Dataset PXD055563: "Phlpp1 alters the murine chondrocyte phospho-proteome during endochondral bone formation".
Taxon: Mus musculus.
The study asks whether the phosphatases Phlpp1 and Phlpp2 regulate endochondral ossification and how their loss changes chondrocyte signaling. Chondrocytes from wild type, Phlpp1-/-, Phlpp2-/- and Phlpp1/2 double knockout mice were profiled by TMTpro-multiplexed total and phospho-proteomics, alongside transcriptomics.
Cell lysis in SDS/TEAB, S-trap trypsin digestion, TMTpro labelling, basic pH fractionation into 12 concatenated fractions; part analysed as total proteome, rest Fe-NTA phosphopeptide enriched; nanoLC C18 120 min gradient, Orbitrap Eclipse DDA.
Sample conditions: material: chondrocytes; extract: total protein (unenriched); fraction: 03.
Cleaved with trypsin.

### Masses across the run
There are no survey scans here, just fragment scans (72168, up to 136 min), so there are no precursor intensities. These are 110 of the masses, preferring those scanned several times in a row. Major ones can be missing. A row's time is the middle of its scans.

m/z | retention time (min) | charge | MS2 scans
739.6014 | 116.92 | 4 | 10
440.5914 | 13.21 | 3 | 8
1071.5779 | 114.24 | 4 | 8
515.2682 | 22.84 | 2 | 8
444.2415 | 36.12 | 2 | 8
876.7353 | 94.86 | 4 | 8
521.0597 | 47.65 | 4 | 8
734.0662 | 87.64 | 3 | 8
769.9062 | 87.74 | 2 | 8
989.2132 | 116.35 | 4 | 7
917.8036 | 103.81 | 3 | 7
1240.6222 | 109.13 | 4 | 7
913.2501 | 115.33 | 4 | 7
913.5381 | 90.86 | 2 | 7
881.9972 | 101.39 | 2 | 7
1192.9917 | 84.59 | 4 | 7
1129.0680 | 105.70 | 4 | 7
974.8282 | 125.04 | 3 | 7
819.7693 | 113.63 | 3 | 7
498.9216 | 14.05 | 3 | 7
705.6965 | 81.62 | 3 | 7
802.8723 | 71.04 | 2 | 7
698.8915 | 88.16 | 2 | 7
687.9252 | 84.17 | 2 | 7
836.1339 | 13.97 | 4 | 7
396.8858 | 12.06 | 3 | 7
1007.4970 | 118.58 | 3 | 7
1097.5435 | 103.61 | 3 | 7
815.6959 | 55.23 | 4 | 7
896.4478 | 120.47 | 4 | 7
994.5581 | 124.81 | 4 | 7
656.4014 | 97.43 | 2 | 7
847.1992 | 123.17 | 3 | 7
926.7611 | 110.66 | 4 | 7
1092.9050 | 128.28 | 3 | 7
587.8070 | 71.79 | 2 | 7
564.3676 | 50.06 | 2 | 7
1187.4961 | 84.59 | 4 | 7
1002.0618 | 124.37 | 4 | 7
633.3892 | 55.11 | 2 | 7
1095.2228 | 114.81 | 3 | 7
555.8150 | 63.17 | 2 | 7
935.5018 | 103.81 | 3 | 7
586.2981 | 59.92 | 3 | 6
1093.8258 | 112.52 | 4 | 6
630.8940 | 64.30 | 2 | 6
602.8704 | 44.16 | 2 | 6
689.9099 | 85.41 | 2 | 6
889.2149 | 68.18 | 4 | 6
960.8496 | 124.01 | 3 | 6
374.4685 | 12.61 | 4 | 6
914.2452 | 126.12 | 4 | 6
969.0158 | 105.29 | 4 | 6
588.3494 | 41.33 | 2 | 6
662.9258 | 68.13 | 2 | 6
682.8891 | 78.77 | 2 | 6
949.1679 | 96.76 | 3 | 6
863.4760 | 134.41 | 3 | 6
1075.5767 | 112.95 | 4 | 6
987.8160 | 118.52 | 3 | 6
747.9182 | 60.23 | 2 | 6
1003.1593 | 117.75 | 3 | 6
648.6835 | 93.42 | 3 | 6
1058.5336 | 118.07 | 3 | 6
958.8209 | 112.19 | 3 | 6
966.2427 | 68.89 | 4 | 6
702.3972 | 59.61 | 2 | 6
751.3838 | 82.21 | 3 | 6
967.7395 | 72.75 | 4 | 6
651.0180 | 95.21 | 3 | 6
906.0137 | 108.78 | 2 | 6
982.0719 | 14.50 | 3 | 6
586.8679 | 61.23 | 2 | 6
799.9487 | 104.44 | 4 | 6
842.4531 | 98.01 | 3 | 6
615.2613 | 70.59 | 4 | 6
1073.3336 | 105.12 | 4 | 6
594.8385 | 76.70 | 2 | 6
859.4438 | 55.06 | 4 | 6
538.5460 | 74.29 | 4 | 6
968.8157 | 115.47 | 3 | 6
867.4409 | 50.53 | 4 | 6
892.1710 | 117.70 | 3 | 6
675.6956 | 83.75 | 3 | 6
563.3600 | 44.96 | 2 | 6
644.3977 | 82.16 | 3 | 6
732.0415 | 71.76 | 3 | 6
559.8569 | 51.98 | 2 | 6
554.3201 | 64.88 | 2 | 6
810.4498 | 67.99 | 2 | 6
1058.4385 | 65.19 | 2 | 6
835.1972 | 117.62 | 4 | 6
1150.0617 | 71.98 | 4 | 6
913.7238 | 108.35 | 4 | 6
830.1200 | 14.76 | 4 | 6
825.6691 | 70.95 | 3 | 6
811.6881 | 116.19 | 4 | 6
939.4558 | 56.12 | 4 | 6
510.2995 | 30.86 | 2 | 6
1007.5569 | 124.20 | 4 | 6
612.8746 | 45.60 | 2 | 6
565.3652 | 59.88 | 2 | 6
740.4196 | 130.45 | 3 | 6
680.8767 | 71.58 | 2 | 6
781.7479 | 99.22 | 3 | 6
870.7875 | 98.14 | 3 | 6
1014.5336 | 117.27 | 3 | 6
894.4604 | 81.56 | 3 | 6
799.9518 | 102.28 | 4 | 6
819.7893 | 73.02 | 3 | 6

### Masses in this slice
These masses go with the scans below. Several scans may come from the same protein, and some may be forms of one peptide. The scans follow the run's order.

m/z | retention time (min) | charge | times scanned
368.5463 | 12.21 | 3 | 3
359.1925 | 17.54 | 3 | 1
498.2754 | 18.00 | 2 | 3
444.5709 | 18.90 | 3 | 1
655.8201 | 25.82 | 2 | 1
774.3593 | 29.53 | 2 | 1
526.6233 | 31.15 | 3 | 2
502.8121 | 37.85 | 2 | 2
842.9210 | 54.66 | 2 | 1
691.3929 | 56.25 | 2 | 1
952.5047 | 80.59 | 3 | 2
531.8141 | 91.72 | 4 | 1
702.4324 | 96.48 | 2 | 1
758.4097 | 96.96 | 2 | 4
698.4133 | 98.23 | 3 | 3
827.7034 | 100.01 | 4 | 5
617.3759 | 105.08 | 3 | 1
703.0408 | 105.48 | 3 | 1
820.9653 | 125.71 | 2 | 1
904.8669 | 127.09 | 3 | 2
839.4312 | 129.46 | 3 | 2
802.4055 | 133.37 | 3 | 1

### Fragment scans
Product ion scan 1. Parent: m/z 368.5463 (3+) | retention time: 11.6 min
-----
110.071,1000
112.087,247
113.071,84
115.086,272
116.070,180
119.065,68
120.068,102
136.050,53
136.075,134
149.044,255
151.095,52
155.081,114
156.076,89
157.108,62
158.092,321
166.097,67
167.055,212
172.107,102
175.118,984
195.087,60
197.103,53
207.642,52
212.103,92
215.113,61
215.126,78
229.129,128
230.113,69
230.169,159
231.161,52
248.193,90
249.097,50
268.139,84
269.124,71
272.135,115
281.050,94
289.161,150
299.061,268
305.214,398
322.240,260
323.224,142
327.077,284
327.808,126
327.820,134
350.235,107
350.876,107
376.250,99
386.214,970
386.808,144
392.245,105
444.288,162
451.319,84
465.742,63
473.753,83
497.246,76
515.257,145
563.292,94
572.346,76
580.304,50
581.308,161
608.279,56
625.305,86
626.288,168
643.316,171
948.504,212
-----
Rank 1: [TMTpro]-RQEPGGR, 99%
Matched peaks: 175.118 [y1], 289.161 [y3], 386.214 [y4], 515.257 [y5], 643.316 [y6], 231.161 [b1^2], 157.108 [y1-H2O], 158.092 [y1-NH3], 215.113 [y2-NH3], 272.135 [y3-NH3], 497.246 [y5-H2O], 625.305 [y6-H2O], 626.288 [y6-NH3], 572.346 [b2-NH3], 212.103 [internal PGG], 112.087 [immonium R-NH3], 305.214 [whole tag]

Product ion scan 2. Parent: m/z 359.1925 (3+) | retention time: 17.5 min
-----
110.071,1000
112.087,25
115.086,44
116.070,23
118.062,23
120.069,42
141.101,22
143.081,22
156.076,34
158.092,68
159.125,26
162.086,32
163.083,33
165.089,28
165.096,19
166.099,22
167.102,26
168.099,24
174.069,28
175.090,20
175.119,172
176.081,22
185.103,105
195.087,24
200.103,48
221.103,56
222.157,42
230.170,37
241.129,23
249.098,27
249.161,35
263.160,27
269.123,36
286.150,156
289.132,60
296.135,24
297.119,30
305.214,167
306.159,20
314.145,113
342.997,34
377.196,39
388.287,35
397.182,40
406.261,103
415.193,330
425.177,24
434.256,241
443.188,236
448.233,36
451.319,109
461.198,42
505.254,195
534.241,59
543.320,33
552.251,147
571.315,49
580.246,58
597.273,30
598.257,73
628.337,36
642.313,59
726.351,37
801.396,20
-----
Rank 1: [TMTpro]-EHGAAMR, 99%
Matched peaks: 175.119 [y1], 306.159 [y2], 377.196 [y3], 448.233 [y4], 505.254 [y5], 642.313 [y6], 434.256 [b1], 571.315 [b2], 628.337 [b3], 158.092 [y1-NH3], 289.132 [y2-NH3], 406.261 [a1], 543.320 [a2], 115.086 [internal AA-CO], 143.081 [internal AA], 195.087 [internal HG], 200.103 [internal GAA], 110.071 [immonium H], 112.087 [immonium R-NH3], 305.214 [whole tag]

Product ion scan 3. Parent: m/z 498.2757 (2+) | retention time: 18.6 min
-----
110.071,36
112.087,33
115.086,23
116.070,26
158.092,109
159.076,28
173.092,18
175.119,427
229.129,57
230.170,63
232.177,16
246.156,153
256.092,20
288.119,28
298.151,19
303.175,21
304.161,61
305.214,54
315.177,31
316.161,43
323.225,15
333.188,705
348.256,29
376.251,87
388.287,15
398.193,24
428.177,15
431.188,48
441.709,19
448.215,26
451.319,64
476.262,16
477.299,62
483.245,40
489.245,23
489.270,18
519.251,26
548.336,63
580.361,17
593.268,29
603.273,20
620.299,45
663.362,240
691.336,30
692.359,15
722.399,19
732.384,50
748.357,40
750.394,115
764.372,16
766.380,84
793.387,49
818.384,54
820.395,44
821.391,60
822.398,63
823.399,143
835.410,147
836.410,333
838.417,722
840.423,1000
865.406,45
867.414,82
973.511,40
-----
Rank 1: [TMTpro]-ATADSAR, 99%
Matched peaks: 175.119 [y1], 246.156 [y2], 333.188 [y3], 448.215 [y4], 519.251 [y5], 620.299 [y6], 376.251 [b1], 477.299 [b2], 548.336 [b3], 663.362 [b4], 750.394 [b5], 158.092 [y1-NH3], 229.129 [y2-NH3], 315.177 [y3-H2O], 316.161 [y3-NH3], 431.188 [y4-NH3], 603.273 [y6-NH3], 732.384 [b5-H2O], 348.256 [a1], 722.399 [a5], 489.270 [precursor-H2O^2], 288.119 [internal TAD], 112.087 [immonium R-NH3], 305.214 [whole tag]

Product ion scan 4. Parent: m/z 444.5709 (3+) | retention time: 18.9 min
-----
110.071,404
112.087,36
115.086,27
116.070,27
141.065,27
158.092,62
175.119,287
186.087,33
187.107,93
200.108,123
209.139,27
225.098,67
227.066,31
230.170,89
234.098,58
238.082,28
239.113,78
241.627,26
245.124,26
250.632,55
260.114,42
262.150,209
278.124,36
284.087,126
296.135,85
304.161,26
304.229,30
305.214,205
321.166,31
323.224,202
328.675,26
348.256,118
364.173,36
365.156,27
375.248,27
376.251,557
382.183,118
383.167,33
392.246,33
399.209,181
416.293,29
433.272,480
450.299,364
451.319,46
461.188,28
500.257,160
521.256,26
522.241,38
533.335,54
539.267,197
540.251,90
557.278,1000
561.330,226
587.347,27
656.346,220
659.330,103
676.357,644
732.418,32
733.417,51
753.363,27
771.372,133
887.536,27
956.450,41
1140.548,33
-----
Rank 1: [TMTpro]-AGQDVGTHSR, 99%
Matched peaks: 175.119 [y1], 262.150 [y2], 399.209 [y3], 200.108 [y3^2], 500.257 [y4], 250.632 [y4^2], 557.278 [y5], 656.346 [y6], 328.675 [y6^2], 771.372 [y7], 956.450 [y9], 376.251 [b1], 433.272 [b2], 561.330 [b3], 676.357 [b4], 158.092 [y1-NH3], 245.124 [y2-NH3], 382.183 [y3-NH3], 241.627 [y4-H2O^2], 539.267 [y5-H2O], 540.251 [y5-NH3], 753.363 [y7-H2O], 659.330 [b4-NH3], 1140.548 [b9-NH3], 348.256 [a1], 533.335 [a3], 186.087 [internal GQ], 225.098 [internal HS], 239.113 [internal TH], 278.124 [internal GTH-H2O], 296.135 [internal GTH], 383.167 [internal GTHS], 110.071 [immonium H], 112.087 [immonium R-NH3], 305.214 [whole tag]

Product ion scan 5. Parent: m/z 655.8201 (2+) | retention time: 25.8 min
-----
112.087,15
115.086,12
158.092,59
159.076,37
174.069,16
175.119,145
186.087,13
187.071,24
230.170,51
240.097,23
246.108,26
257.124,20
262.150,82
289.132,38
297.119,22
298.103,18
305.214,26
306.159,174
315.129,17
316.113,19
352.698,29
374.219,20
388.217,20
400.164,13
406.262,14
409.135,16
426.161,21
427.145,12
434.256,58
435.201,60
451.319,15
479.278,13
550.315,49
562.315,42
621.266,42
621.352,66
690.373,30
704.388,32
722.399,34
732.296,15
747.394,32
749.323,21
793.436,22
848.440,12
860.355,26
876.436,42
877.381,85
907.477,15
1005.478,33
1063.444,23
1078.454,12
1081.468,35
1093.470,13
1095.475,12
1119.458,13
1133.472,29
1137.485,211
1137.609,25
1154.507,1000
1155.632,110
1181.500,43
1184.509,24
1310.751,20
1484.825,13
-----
Rank 1: [TMTpro]-EQQGEEMR, 99%
Matched peaks: 175.119 [y1], 306.159 [y2], 435.201 [y3], 621.266 [y5], 749.323 [y6], 877.381 [y7], 434.256 [b1], 562.315 [b2], 690.373 [b3], 747.394 [b4], 876.436 [b5], 1005.478 [b6], 158.092 [y1-NH3], 289.132 [y2-NH3], 732.296 [y6-NH3], 860.355 [y7-NH3], 406.262 [a1], 848.440 [a5], 297.119 [internal QGE-H2O], 298.103 [internal GEE-H2O], 315.129 [internal QGE], 316.113 [internal GEE], 112.087 [immonium R-NH3], 305.214 [whole tag]

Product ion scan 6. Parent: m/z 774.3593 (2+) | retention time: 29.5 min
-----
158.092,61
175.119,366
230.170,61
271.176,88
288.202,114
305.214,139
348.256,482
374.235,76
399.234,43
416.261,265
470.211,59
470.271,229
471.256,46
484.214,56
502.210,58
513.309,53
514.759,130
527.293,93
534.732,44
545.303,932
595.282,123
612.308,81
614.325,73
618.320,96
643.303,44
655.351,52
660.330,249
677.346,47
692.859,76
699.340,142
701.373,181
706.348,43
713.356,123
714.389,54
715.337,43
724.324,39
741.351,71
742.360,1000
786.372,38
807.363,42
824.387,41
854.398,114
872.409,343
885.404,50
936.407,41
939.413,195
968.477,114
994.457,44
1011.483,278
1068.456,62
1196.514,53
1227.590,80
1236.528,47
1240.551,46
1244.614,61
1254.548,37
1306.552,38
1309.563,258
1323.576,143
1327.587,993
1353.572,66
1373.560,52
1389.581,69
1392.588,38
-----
Rank 1: [TMTpro]-C[Trioxidation]REM[Oxidation]DEQIR, 90%
Matched peaks: 175.119 [y1], 288.202 [y2], 416.261 [y3], 545.303 [y4], 660.330 [y5], 807.363 [y6], 936.407 [y7], 612.308 [b2], 741.351 [b3], 502.210 [b5^2], 158.092 [y1-NH3], 271.176 [y2-NH3], 399.234 [y3-NH3], 527.293 [y4-H2O], 643.303 [y5-NH3], 872.409 [y7-CH4SO], 595.282 [b2-NH3], 724.324 [b3-NH3], 824.387 [b4-CH4SO], 939.413 [b5-CH4SO], 1068.456 [b6-CH4SO], 1196.514 [b7-CH4SO], 713.356 [a3], 742.360 [precursor-CH4SO^2], 305.214 [whole tag]

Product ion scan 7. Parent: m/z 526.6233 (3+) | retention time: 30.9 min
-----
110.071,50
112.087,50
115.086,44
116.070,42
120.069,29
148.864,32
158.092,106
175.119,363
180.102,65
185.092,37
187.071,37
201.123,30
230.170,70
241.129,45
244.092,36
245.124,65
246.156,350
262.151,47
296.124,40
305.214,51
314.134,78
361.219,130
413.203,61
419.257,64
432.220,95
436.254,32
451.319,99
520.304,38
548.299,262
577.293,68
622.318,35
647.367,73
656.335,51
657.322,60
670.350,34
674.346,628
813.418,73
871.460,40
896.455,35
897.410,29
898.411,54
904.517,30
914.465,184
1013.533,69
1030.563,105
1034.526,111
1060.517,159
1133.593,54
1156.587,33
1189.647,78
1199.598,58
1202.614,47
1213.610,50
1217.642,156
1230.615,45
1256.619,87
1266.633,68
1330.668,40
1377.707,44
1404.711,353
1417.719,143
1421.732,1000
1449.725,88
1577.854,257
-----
Rank 1: [TMTpro]-GGEVTRPSEVSR, 99%
Matched peaks: 175.119 [y1], 262.151 [y2], 361.219 [y3], 577.293 [y5], 674.346 [y6], 1030.563 [y9], 419.257 [b2], 548.299 [b3], 647.367 [b4], 904.517 [b6], 1217.642 [b9], 158.092 [y1-NH3], 245.124 [y2-NH3], 656.335 [y6-H2O], 657.322 [y6-NH3], 813.418 [y7-NH3], 914.465 [y8-NH3], 1013.533 [y9-NH3], 1199.598 [y11-NH3], 520.304 [a3], 1189.647 [a9], 1577.854 [precursor], 296.124 [internal PSE-H2O], 314.134 [internal PSE], 413.203 [internal PSEV], 112.087 [immonium R-NH3], 305.214 [whole tag]

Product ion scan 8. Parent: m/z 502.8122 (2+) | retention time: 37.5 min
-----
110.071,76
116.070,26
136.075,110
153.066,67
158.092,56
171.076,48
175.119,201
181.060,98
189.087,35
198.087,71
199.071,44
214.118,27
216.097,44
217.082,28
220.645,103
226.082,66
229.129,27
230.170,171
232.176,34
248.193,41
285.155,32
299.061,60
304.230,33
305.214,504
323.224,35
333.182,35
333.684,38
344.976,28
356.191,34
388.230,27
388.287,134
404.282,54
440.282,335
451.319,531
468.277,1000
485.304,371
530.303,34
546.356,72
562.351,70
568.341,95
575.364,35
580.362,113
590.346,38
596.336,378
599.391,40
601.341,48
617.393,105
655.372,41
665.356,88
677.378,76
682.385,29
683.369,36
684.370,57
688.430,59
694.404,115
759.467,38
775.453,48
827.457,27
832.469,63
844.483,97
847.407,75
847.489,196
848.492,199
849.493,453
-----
Rank 1: [TMTpro]-VAAAAAAR, 90%
Matched peaks: 175.119 [y1], 388.230 [y4], 530.303 [y6], 601.341 [y7], 404.282 [b1], 546.356 [b3], 617.393 [b4], 688.430 [b5], 759.467 [b6], 158.092 [y1-NH3], 229.129 [y2-NH3], 305.214 [whole tag]

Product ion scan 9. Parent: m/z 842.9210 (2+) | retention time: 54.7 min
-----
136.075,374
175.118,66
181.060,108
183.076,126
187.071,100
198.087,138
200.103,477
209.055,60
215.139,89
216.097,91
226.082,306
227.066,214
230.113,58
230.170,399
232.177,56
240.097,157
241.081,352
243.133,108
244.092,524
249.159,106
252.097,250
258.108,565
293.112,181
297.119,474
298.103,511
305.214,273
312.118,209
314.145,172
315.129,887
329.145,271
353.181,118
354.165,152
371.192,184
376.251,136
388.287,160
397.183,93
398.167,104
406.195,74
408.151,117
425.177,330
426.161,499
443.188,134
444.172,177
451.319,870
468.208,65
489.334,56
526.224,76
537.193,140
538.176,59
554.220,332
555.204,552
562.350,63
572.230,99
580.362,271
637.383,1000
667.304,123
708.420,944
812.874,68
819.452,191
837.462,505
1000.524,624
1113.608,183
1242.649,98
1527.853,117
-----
Rank 1: QDAQELYEAGEK[TMTpro], 99%
Matched peaks: 451.319 [y1], 580.362 [y2], 637.383 [y3], 708.420 [y4], 837.462 [y5], 1000.524 [y6], 1113.608 [y7], 1242.649 [y8], 244.092 [b2], 315.129 [b3], 443.188 [b4], 572.230 [b5], 562.350 [y2-H2O], 819.452 [y5-H2O], 226.082 [b2-H2O], 227.066 [b2-NH3], 297.119 [b3-H2O], 298.103 [b3-NH3], 425.177 [b4-H2O], 426.161 [b4-NH3], 554.220 [b5-H2O], 555.204 [b5-NH3], 667.304 [b6-H2O], 216.097 [a2], 187.071 [internal DA], 200.103 [internal AQ], 215.139 [internal EL-CO], 230.113 [internal QE-CO], 240.097 [internal QE-H2O], 243.133 [internal EL], 258.108 [internal QE], 293.112 [internal YE], 329.145 [internal AQE], 353.181 [internal QEL-H2O], 371.192 [internal QEL], 406.195 [internal ELY], 444.172 [internal DAQE], 136.075 [immonium Y], 305.214 [whole tag]

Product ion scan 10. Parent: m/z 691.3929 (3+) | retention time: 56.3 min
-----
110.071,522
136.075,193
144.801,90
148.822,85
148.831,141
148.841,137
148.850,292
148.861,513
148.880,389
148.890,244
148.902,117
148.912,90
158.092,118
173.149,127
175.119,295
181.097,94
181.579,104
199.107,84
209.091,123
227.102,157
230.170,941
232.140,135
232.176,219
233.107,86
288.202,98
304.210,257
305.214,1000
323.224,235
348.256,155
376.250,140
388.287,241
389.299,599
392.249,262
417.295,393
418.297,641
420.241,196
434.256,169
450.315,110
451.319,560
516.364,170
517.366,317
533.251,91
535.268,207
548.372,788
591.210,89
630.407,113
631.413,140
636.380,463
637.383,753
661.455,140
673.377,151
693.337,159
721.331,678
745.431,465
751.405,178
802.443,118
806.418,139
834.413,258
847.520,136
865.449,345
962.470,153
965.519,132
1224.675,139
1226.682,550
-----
Rank 1: unknown

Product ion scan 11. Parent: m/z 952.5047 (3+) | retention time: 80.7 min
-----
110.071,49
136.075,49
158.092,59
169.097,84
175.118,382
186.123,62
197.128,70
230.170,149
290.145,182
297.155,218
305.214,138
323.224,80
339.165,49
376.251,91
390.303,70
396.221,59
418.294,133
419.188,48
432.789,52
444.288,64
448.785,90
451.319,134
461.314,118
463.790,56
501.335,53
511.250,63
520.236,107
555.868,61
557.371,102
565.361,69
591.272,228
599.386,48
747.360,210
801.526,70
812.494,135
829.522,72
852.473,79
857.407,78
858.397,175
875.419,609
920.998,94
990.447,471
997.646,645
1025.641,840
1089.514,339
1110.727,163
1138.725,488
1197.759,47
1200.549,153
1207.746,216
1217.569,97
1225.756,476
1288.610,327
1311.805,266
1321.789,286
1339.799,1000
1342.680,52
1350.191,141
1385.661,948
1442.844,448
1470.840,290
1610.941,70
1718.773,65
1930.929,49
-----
Rank 1: [TMTpro]-RLPASPVISNMPAQVDQGVATEDR, 99%
Matched peaks: 175.118 [y1], 290.145 [y2], 419.188 [y3], 520.236 [y4], 591.272 [y5], 747.360 [y7], 875.419 [y8], 990.447 [y9], 1089.514 [y10], 1217.569 [y11], 1288.610 [y12], 1385.661 [y13], 461.314 [b1], 829.522 [b5], 463.790 [b6^2], 1025.641 [b7], 1138.725 [b8], 1225.756 [b9], 1339.799 [b10], 1470.840 [b11], 158.092 [y1-NH3], 857.407 [y8-H2O], 858.397 [y8-NH3], 1200.549 [y11-NH3], 557.371 [b2-NH3], 812.494 [b5-NH3], 1207.746 [b9-H2O], 1321.789 [b10-H2O], 801.526 [a5], 997.646 [a7], 1110.727 [a8], 1197.759 [a9], 1311.805 [a10], 1442.844 [a11], 169.097 [internal PA], 197.128 [internal PV], 297.155 [internal PAQ], 396.221 [internal PAQV], 511.250 [internal PAQVD], 305.214 [whole tag]

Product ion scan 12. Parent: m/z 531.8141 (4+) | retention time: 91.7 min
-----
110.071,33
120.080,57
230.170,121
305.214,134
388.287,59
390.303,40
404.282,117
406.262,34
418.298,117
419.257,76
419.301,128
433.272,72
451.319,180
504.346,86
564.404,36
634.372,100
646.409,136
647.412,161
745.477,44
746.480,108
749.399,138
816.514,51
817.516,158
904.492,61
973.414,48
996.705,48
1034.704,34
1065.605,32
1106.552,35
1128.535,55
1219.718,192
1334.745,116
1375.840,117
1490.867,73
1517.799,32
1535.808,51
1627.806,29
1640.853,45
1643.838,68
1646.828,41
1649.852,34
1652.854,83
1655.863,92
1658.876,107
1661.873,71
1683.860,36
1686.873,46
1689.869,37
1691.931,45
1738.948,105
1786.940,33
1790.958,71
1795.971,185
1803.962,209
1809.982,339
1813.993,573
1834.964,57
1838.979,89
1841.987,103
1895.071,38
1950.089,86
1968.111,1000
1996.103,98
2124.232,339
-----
Rank 1: [TMTpro]-TIDDLEDK[TMTpro]LK[TMTpro] plus a sodium ion in place of a proton (+21.982 Da), site not determined, 40%; alternatively something unlisted, 60%
Matched peaks: 451.319 [y1], 564.404 [y2], 996.705 [y3], 1375.840 [y6], 1490.867 [y7], 406.262 [b1], 634.372 [b3], 749.399 [b4], 1128.535 [b7], 2124.232 [precursor], 305.214 [whole tag]

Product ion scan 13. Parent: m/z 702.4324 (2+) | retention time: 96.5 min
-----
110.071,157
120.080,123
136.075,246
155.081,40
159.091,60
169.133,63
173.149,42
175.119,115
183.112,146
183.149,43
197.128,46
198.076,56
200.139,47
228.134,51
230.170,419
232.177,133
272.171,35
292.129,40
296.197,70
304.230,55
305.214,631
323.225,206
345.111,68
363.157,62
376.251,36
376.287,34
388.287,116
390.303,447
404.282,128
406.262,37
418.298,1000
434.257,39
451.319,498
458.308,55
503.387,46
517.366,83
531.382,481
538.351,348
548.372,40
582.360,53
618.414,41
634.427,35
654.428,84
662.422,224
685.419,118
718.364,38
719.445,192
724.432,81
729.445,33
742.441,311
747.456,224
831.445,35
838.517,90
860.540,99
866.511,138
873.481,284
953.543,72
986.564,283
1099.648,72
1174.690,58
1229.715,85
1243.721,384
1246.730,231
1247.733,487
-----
Rank 1: [TMTpro]-IIMGFSK[TMTpro], 99%
Matched peaks: 451.319 [y1], 538.351 [y2], 685.419 [y3], 742.441 [y4], 873.481 [y5], 986.564 [y6], 418.298 [b1], 531.382 [b2], 662.422 [b3], 719.445 [b4], 866.511 [b5], 953.543 [b6], 724.432 [y4-H2O], 390.303 [a1], 503.387 [a2], 634.427 [a3], 838.517 [a5], 292.129 [internal GFS], 120.080 [immonium F], 305.214 [whole tag]

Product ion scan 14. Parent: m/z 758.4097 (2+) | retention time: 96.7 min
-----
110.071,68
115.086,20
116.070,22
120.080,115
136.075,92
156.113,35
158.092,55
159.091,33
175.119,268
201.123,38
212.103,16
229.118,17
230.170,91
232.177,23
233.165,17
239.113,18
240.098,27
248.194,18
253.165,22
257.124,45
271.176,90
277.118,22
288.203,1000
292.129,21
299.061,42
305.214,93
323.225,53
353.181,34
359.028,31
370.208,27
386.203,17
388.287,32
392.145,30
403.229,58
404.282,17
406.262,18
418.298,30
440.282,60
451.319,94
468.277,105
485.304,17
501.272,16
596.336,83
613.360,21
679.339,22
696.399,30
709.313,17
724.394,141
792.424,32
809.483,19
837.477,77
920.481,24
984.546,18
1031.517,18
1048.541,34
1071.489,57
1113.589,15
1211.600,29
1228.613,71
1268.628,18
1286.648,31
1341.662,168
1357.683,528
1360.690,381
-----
Rank 1: [TMTpro]-YQQLFEDIR, 99%
Matched peaks: 175.119 [y1], 288.203 [y2], 403.229 [y3], 679.339 [y5], 792.424 [y6], 920.481 [y7], 1048.541 [y8], 468.277 [b1], 596.336 [b2], 724.394 [b3], 837.477 [b4], 984.546 [b5], 1113.589 [b6], 1228.613 [b7], 158.092 [y1-NH3], 271.176 [y2-NH3], 386.203 [y3-NH3], 1031.517 [y8-NH3], 1211.600 [b7-NH3], 440.282 [a1], 696.399 [a3], 809.483 [a4], 201.123 [internal DI-CO], 229.118 [internal DI], 257.124 [internal QQ], 277.118 [internal FE], 370.208 [internal QQL], 392.145 [internal FED], 120.080 [immonium F], 136.075 [immonium Y], 305.214 [whole tag]

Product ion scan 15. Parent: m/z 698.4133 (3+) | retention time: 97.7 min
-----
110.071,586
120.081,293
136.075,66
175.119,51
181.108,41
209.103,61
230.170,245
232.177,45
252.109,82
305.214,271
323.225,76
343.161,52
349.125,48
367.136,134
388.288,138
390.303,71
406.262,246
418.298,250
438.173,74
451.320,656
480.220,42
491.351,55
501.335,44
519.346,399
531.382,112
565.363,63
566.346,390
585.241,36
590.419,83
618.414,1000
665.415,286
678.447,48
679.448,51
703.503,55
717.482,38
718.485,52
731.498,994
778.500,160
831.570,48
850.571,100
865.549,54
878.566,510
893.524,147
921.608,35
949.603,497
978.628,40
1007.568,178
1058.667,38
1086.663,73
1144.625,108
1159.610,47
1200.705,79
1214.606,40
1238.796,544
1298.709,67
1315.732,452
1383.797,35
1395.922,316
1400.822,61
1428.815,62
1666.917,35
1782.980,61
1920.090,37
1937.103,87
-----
Rank 1: [TMTpro]-TIVLFAHNDLVDK[TMTpro], 99%
Matched peaks: 451.320 [y1], 566.346 [y2], 665.415 [y3], 778.500 [y4], 893.524 [y5], 1007.568 [y6], 1144.625 [y7], 406.262 [b1], 519.346 [b2], 618.414 [b3], 731.498 [b4], 878.566 [b5], 949.603 [b6], 1086.663 [b7], 1200.705 [b8], 1315.732 [b9], 1428.815 [b10], 501.335 [b2-H2O], 1298.709 [b9-NH3], 491.351 [a2], 590.419 [a3], 703.503 [a4], 850.571 [a5], 921.608 [a6], 1058.667 [a7], 1400.822 [a10], 181.108 [internal AH-CO], 209.103 [internal AH], 252.109 [internal HN], 343.161 [internal NDL], 367.136 [internal HND], 438.173 [internal AHND], 480.220 [internal HNDL], 110.071 [immonium H], 120.081 [immonium F], 305.214 [whole tag]

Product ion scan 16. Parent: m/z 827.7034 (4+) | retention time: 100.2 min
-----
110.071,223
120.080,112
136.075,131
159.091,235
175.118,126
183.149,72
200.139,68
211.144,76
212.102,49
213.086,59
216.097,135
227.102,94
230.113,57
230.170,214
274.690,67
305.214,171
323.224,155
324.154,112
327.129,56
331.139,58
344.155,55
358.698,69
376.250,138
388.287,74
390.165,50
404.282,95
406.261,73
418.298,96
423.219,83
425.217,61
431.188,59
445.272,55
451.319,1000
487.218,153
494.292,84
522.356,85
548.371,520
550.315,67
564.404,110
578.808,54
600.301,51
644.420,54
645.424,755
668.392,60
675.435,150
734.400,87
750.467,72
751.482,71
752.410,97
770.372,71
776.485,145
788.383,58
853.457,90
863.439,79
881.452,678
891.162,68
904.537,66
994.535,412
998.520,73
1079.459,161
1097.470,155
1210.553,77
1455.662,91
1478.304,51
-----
Rank 1: [TMTpro]-ASSTTELPPEYLTSPLSQQSQLPPK[TMTpro], 90%
Matched peaks: 451.319 [y1], 548.371 [y2], 274.690 [y2^2], 645.424 [y3], 376.250 [b1], 550.315 [b3], 752.410 [b5], 881.452 [b6], 994.535 [b7], 445.272 [b2-H2O], 734.400 [b5-H2O], 863.439 [b6-H2O], 853.457 [a6], 183.149 [internal LP-CO], 211.144 [internal LP], 216.097 [internal SQ], 227.102 [internal PE], 324.154 [internal PPE], 344.155 [internal SQQ], 390.165 [internal PEY], 431.188 [internal SQQS], 487.218 [internal PPEY], 600.301 [internal PPEYL], 136.075 [immonium Y], 305.214 [whole tag]

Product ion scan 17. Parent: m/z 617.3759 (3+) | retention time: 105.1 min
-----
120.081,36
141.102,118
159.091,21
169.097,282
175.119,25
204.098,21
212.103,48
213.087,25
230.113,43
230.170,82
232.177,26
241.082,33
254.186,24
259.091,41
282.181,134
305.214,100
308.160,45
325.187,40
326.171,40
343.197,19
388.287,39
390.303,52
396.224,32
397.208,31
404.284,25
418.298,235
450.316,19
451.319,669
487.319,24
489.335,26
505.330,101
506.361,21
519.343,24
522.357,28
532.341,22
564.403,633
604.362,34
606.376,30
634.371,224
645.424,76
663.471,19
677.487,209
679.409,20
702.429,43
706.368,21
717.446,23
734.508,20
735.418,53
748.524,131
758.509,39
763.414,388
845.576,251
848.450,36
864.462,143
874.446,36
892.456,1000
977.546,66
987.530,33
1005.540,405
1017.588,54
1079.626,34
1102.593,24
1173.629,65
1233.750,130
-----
Rank 1: [TMTpro]-LSEEELPAILK[TMTpro], 99%
Matched peaks: 451.319 [y1], 564.403 [y2], 677.487 [y3], 748.524 [y4], 845.576 [y5], 418.298 [b1], 505.330 [b2], 634.371 [b3], 763.414 [b4], 892.456 [b5], 1005.540 [b6], 1102.593 [b7], 1173.629 [b8], 487.319 [b2-H2O], 874.446 [b5-H2O], 987.530 [b6-H2O], 390.303 [a1], 606.376 [a3], 735.418 [a4], 864.462 [a5], 977.546 [a6], 141.102 [internal PA-CO], 169.097 [internal PA], 241.082 [internal EE-H2O], 259.091 [internal EE], 282.181 [internal LPA], 305.214 [whole tag]

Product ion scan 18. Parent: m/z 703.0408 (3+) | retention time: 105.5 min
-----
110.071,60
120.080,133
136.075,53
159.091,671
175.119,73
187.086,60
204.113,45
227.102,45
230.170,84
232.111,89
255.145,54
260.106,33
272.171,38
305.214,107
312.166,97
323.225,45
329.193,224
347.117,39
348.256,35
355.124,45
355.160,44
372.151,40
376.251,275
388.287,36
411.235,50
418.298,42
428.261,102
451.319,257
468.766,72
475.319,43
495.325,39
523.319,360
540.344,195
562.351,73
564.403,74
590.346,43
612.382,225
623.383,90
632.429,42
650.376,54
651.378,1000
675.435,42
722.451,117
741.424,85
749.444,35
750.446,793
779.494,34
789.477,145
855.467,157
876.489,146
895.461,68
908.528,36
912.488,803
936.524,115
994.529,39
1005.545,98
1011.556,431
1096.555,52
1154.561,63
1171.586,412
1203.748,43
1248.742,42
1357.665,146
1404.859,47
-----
Rank 1: [TMTpro]-AFQVWC[Carbamidomethyl]VGNEALVGPR, 99%
Matched peaks: 175.119 [y1], 272.171 [y2], 329.193 [y3], 428.261 [y4], 612.382 [y6], 741.424 [y7], 855.467 [y8], 912.488 [y9], 1011.556 [y10], 1171.586 [y11], 1357.665 [y12], 376.251 [b1], 523.319 [b2], 651.378 [b3], 750.446 [b4], 936.524 [b5], 1096.555 [b6], 255.145 [y2-NH3], 312.166 [y3-NH3], 411.235 [y4-NH3], 895.461 [y9-NH3], 994.529 [y10-NH3], 1154.561 [y11-NH3], 348.256 [a1], 495.325 [a2], 623.383 [a3], 722.451 [a4], 908.528 [a5], 232.111 [internal C[Carbamidomethyl]V-CO], 260.106 [internal C[Carbamidomethyl]V], 347.117 [internal WC[Carbamidomethyl]], 372.151 [internal GNEA], 120.080 [immonium F], 159.091 [immonium W], 305.214 [whole tag]

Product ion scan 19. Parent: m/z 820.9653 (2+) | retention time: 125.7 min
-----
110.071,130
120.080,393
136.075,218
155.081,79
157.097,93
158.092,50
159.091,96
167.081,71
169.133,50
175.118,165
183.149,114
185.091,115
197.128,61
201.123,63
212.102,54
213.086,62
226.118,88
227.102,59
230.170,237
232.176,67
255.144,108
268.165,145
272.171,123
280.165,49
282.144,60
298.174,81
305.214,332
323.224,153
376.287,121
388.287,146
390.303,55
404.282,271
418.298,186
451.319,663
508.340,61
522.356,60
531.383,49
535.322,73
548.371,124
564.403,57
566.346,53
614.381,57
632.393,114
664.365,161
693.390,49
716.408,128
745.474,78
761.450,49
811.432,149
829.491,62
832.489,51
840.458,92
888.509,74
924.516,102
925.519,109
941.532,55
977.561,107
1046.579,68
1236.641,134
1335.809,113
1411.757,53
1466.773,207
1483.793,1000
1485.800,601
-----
Rank 1: [TMTpro]-VMEFLPSLFPR at M+1, 99%
Matched peaks: 175.118 [y1], 272.171 [y2], 716.408 [y6], 829.491 [y7], 1236.641 [y10], 404.282 [b1], 535.322 [b2], 664.365 [b3], 811.432 [b4], 924.516 [b5], 158.092 [y1-NH3], 255.144 [y2-NH3], 376.287 [a1], 280.165 [internal LPS-H2O], 298.174 [internal LPS], 120.080 [immonium F], 305.214 [whole tag], 925.519 [b5 iso1]

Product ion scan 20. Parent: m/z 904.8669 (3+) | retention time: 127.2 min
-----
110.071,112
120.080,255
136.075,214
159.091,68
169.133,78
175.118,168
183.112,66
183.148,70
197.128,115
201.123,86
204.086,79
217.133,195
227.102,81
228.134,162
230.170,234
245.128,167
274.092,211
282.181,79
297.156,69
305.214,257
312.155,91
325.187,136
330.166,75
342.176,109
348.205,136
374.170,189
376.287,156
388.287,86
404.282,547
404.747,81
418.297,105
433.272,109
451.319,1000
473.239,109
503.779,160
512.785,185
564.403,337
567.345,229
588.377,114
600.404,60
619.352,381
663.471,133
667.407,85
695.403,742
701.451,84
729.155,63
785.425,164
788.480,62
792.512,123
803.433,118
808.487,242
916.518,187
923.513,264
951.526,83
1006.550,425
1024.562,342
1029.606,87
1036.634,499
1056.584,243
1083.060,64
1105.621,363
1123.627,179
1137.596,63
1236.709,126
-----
Rank 1: [TMTpro]-VYQIDTVINLNVPFEVIK[TMTpro], 99%
Matched peaks: 451.319 [y1], 564.403 [y2], 663.471 [y3], 792.512 [y4], 1036.634 [y6], 404.282 [b1], 567.345 [b2], 695.403 [b3], 808.487 [b4], 923.513 [b5], 1024.562 [b6], 1123.627 [b7], 1236.709 [b8], 1006.550 [b6-H2O], 1105.621 [b7-H2O], 376.287 [a1], 667.407 [a3], 169.133 [internal VP-CO], 183.112 [internal TV-H2O], 197.128 [internal VP], 201.123 [internal TV], 217.133 [internal PF-CO], 228.134 [internal IN], 245.128 [internal PF], 312.155 [internal IDT-H2O], 330.166 [internal IDT], 342.176 [internal NLN], 374.170 [internal PFE], 473.239 [internal VPFE], 120.080 [immonium F], 136.075 [immonium Y], 305.214 [whole tag]

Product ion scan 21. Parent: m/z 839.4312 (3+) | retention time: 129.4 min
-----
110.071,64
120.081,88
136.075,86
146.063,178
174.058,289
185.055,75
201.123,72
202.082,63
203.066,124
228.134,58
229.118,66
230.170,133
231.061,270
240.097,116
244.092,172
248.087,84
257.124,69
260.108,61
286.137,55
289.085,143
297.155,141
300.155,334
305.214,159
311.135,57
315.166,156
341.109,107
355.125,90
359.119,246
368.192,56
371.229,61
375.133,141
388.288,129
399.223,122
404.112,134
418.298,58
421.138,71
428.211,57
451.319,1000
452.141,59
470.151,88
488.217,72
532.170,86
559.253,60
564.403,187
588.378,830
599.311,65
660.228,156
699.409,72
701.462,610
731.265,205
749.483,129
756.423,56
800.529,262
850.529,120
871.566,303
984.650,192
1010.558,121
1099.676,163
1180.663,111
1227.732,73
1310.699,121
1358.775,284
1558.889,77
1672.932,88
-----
Rank 1: [Acetyl]-MDDQQALNSIMQDLAVLHK[TMTpro], 99%
Matched peaks: 451.319 [y1], 588.378 [y2], 701.462 [y3], 800.529 [y4], 871.566 [y5], 984.650 [y6], 1099.676 [y7], 1227.732 [y8], 1358.775 [y9], 1558.889 [y11], 1672.932 [y12], 174.058 [b1], 289.085 [b2], 404.112 [b3], 532.170 [b4], 660.228 [b5], 731.265 [b6], 146.063 [a1], 201.123 [internal SI], 202.082 [internal NS], 203.066 [internal DD-CO], 228.134 [internal LN], 229.118 [internal DL], 231.061 [internal DD], 244.092 [internal DQ], 257.124 [internal QQ], 260.108 [internal MQ], 297.155 [internal LNS-H2O], 300.155 [internal DLA], 315.166 [internal LNS], 359.119 [internal DDQ], 375.133 [internal MQD], 399.223 [internal DLAV], 428.211 [internal QDLA], 488.217 [internal IMQD], 110.071 [immonium H], 305.214 [whole tag]

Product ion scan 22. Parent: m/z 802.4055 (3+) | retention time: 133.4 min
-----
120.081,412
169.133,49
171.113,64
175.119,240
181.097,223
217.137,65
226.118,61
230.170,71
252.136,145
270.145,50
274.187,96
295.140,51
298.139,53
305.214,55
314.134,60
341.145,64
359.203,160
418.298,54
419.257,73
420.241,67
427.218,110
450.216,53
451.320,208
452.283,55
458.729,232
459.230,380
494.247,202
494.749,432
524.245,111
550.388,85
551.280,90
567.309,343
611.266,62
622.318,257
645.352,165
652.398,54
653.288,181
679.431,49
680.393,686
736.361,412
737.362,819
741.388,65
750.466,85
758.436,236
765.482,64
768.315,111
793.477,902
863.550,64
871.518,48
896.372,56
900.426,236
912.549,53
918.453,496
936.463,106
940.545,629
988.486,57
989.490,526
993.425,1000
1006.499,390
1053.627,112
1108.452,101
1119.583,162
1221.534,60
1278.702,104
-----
Rank 1: [TMTpro]-FDLIFLMLDPQDEAYDR, 99%
Matched peaks: 175.119 [y1], 524.245 [y4], 653.288 [y5], 768.315 [y6], 896.372 [y7], 993.425 [y8], 1108.452 [y9], 1221.534 [y10], 611.266 [y10^2], 452.283 [b1], 567.309 [b2], 680.393 [b3], 793.477 [b4], 940.545 [b5], 1053.627 [b6], 652.398 [a3], 765.482 [a4], 912.549 [a5], 226.118 [internal PQ], 341.145 [internal DPQ], 120.081 [immonium F], 305.214 [whole tag]

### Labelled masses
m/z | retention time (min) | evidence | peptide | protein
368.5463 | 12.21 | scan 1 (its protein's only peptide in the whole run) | [TMTpro]-RQEPGGR | Eed (or a close relative) (rests on one peptide)
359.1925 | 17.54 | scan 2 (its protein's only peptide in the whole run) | [TMTpro]-EHGAAMR | Cmc2 (rests on one peptide)
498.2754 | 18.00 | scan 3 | [TMTpro]-ATADSAR | Helb
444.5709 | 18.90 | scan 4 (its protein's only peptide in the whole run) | [TMTpro]-AGQDVGTHSR | Gpatch1 (rests on one peptide)
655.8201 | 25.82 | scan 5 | [TMTpro]-EQQGEEMR | Helb
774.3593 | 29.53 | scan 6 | [TMTpro]-C[Trioxidation]REM[Oxidation]DEQIR | Tpm3 (or a close relative)
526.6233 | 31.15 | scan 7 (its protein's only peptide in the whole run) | [TMTpro]-GGEVTRPSEVSR | Snx15 (rests on one peptide)
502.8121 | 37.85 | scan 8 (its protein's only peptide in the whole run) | [TMTpro]-VAAAAAAR | Dst (rests on one peptide)
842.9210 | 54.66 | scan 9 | QDAQELYEAGEK[TMTpro] | Anxa4
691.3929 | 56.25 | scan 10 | unknown | -
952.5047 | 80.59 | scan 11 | [TMTpro]-RLPASPVISNMPAQVDQGVATEDR | Sh3bp1
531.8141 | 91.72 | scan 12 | [TMTpro]-TIDDLEDK[TMTpro]LK[TMTpro] plus a sodium ion in place of a proton (+21.982 Da), site not determined (only a guess) | Tpm3 (or a close relative), if the peptide is right
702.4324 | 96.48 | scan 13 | [TMTpro]-IIMGFSK[TMTpro] | Hsd17b12
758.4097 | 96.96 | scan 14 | [TMTpro]-YQQLFEDIR | Mcm4
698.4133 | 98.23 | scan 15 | [TMTpro]-TIVLFAHNDLVDK[TMTpro] | Mcm4
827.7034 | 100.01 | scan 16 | [TMTpro]-ASSTTELPPEYLTSPLSQQSQLPPK[TMTpro] | Hgs
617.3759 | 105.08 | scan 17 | [TMTpro]-LSEEELPAILK[TMTpro] | Sh3bp1
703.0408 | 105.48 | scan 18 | [TMTpro]-AFQVWC[Carbamidomethyl]VGNEALVGPR | Hsd17b12
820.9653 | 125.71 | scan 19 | [TMTpro]-VMEFLPSLFPR at M+1 | Helb
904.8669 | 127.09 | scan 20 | [TMTpro]-VYQIDTVINLNVPFEVIK[TMTpro] | Ak3
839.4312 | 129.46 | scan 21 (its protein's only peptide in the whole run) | [Acetyl]-MDDQQALNSIMQDLAVLHK[TMTpro] | Map3k2 (rests on one peptide)
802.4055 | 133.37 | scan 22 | [TMTpro]-FDLIFLMLDPQDEAYDR | Mcm4

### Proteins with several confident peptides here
- Scans 3, 5 and 19: 3 peptides of DNA helicase B (Helb, Q6NVF4). These scans cover residues 180-187, 206-216 and 970-976 of its 1074 residues.
- Scans 11 and 17: 2 peptides of SH3 domain-binding protein 1 (Sh3bp1, P55194). These scans cover residues 130-140 and 628-651 of its 680 residues.
- Scans 13 and 18: 2 peptides of Very-long-chain 3-oxoacyl-CoA reductase (Hsd17b12, O70503). These scans cover residues 33-48 and 293-299 of its 312 residues.
- Scans 14, 15 and 22: 3 peptides of DNA replication licensing factor MCM4 (Mcm4, P49717). These scans cover residues 368-380, 643-659 and 819-827 of its 862 residues.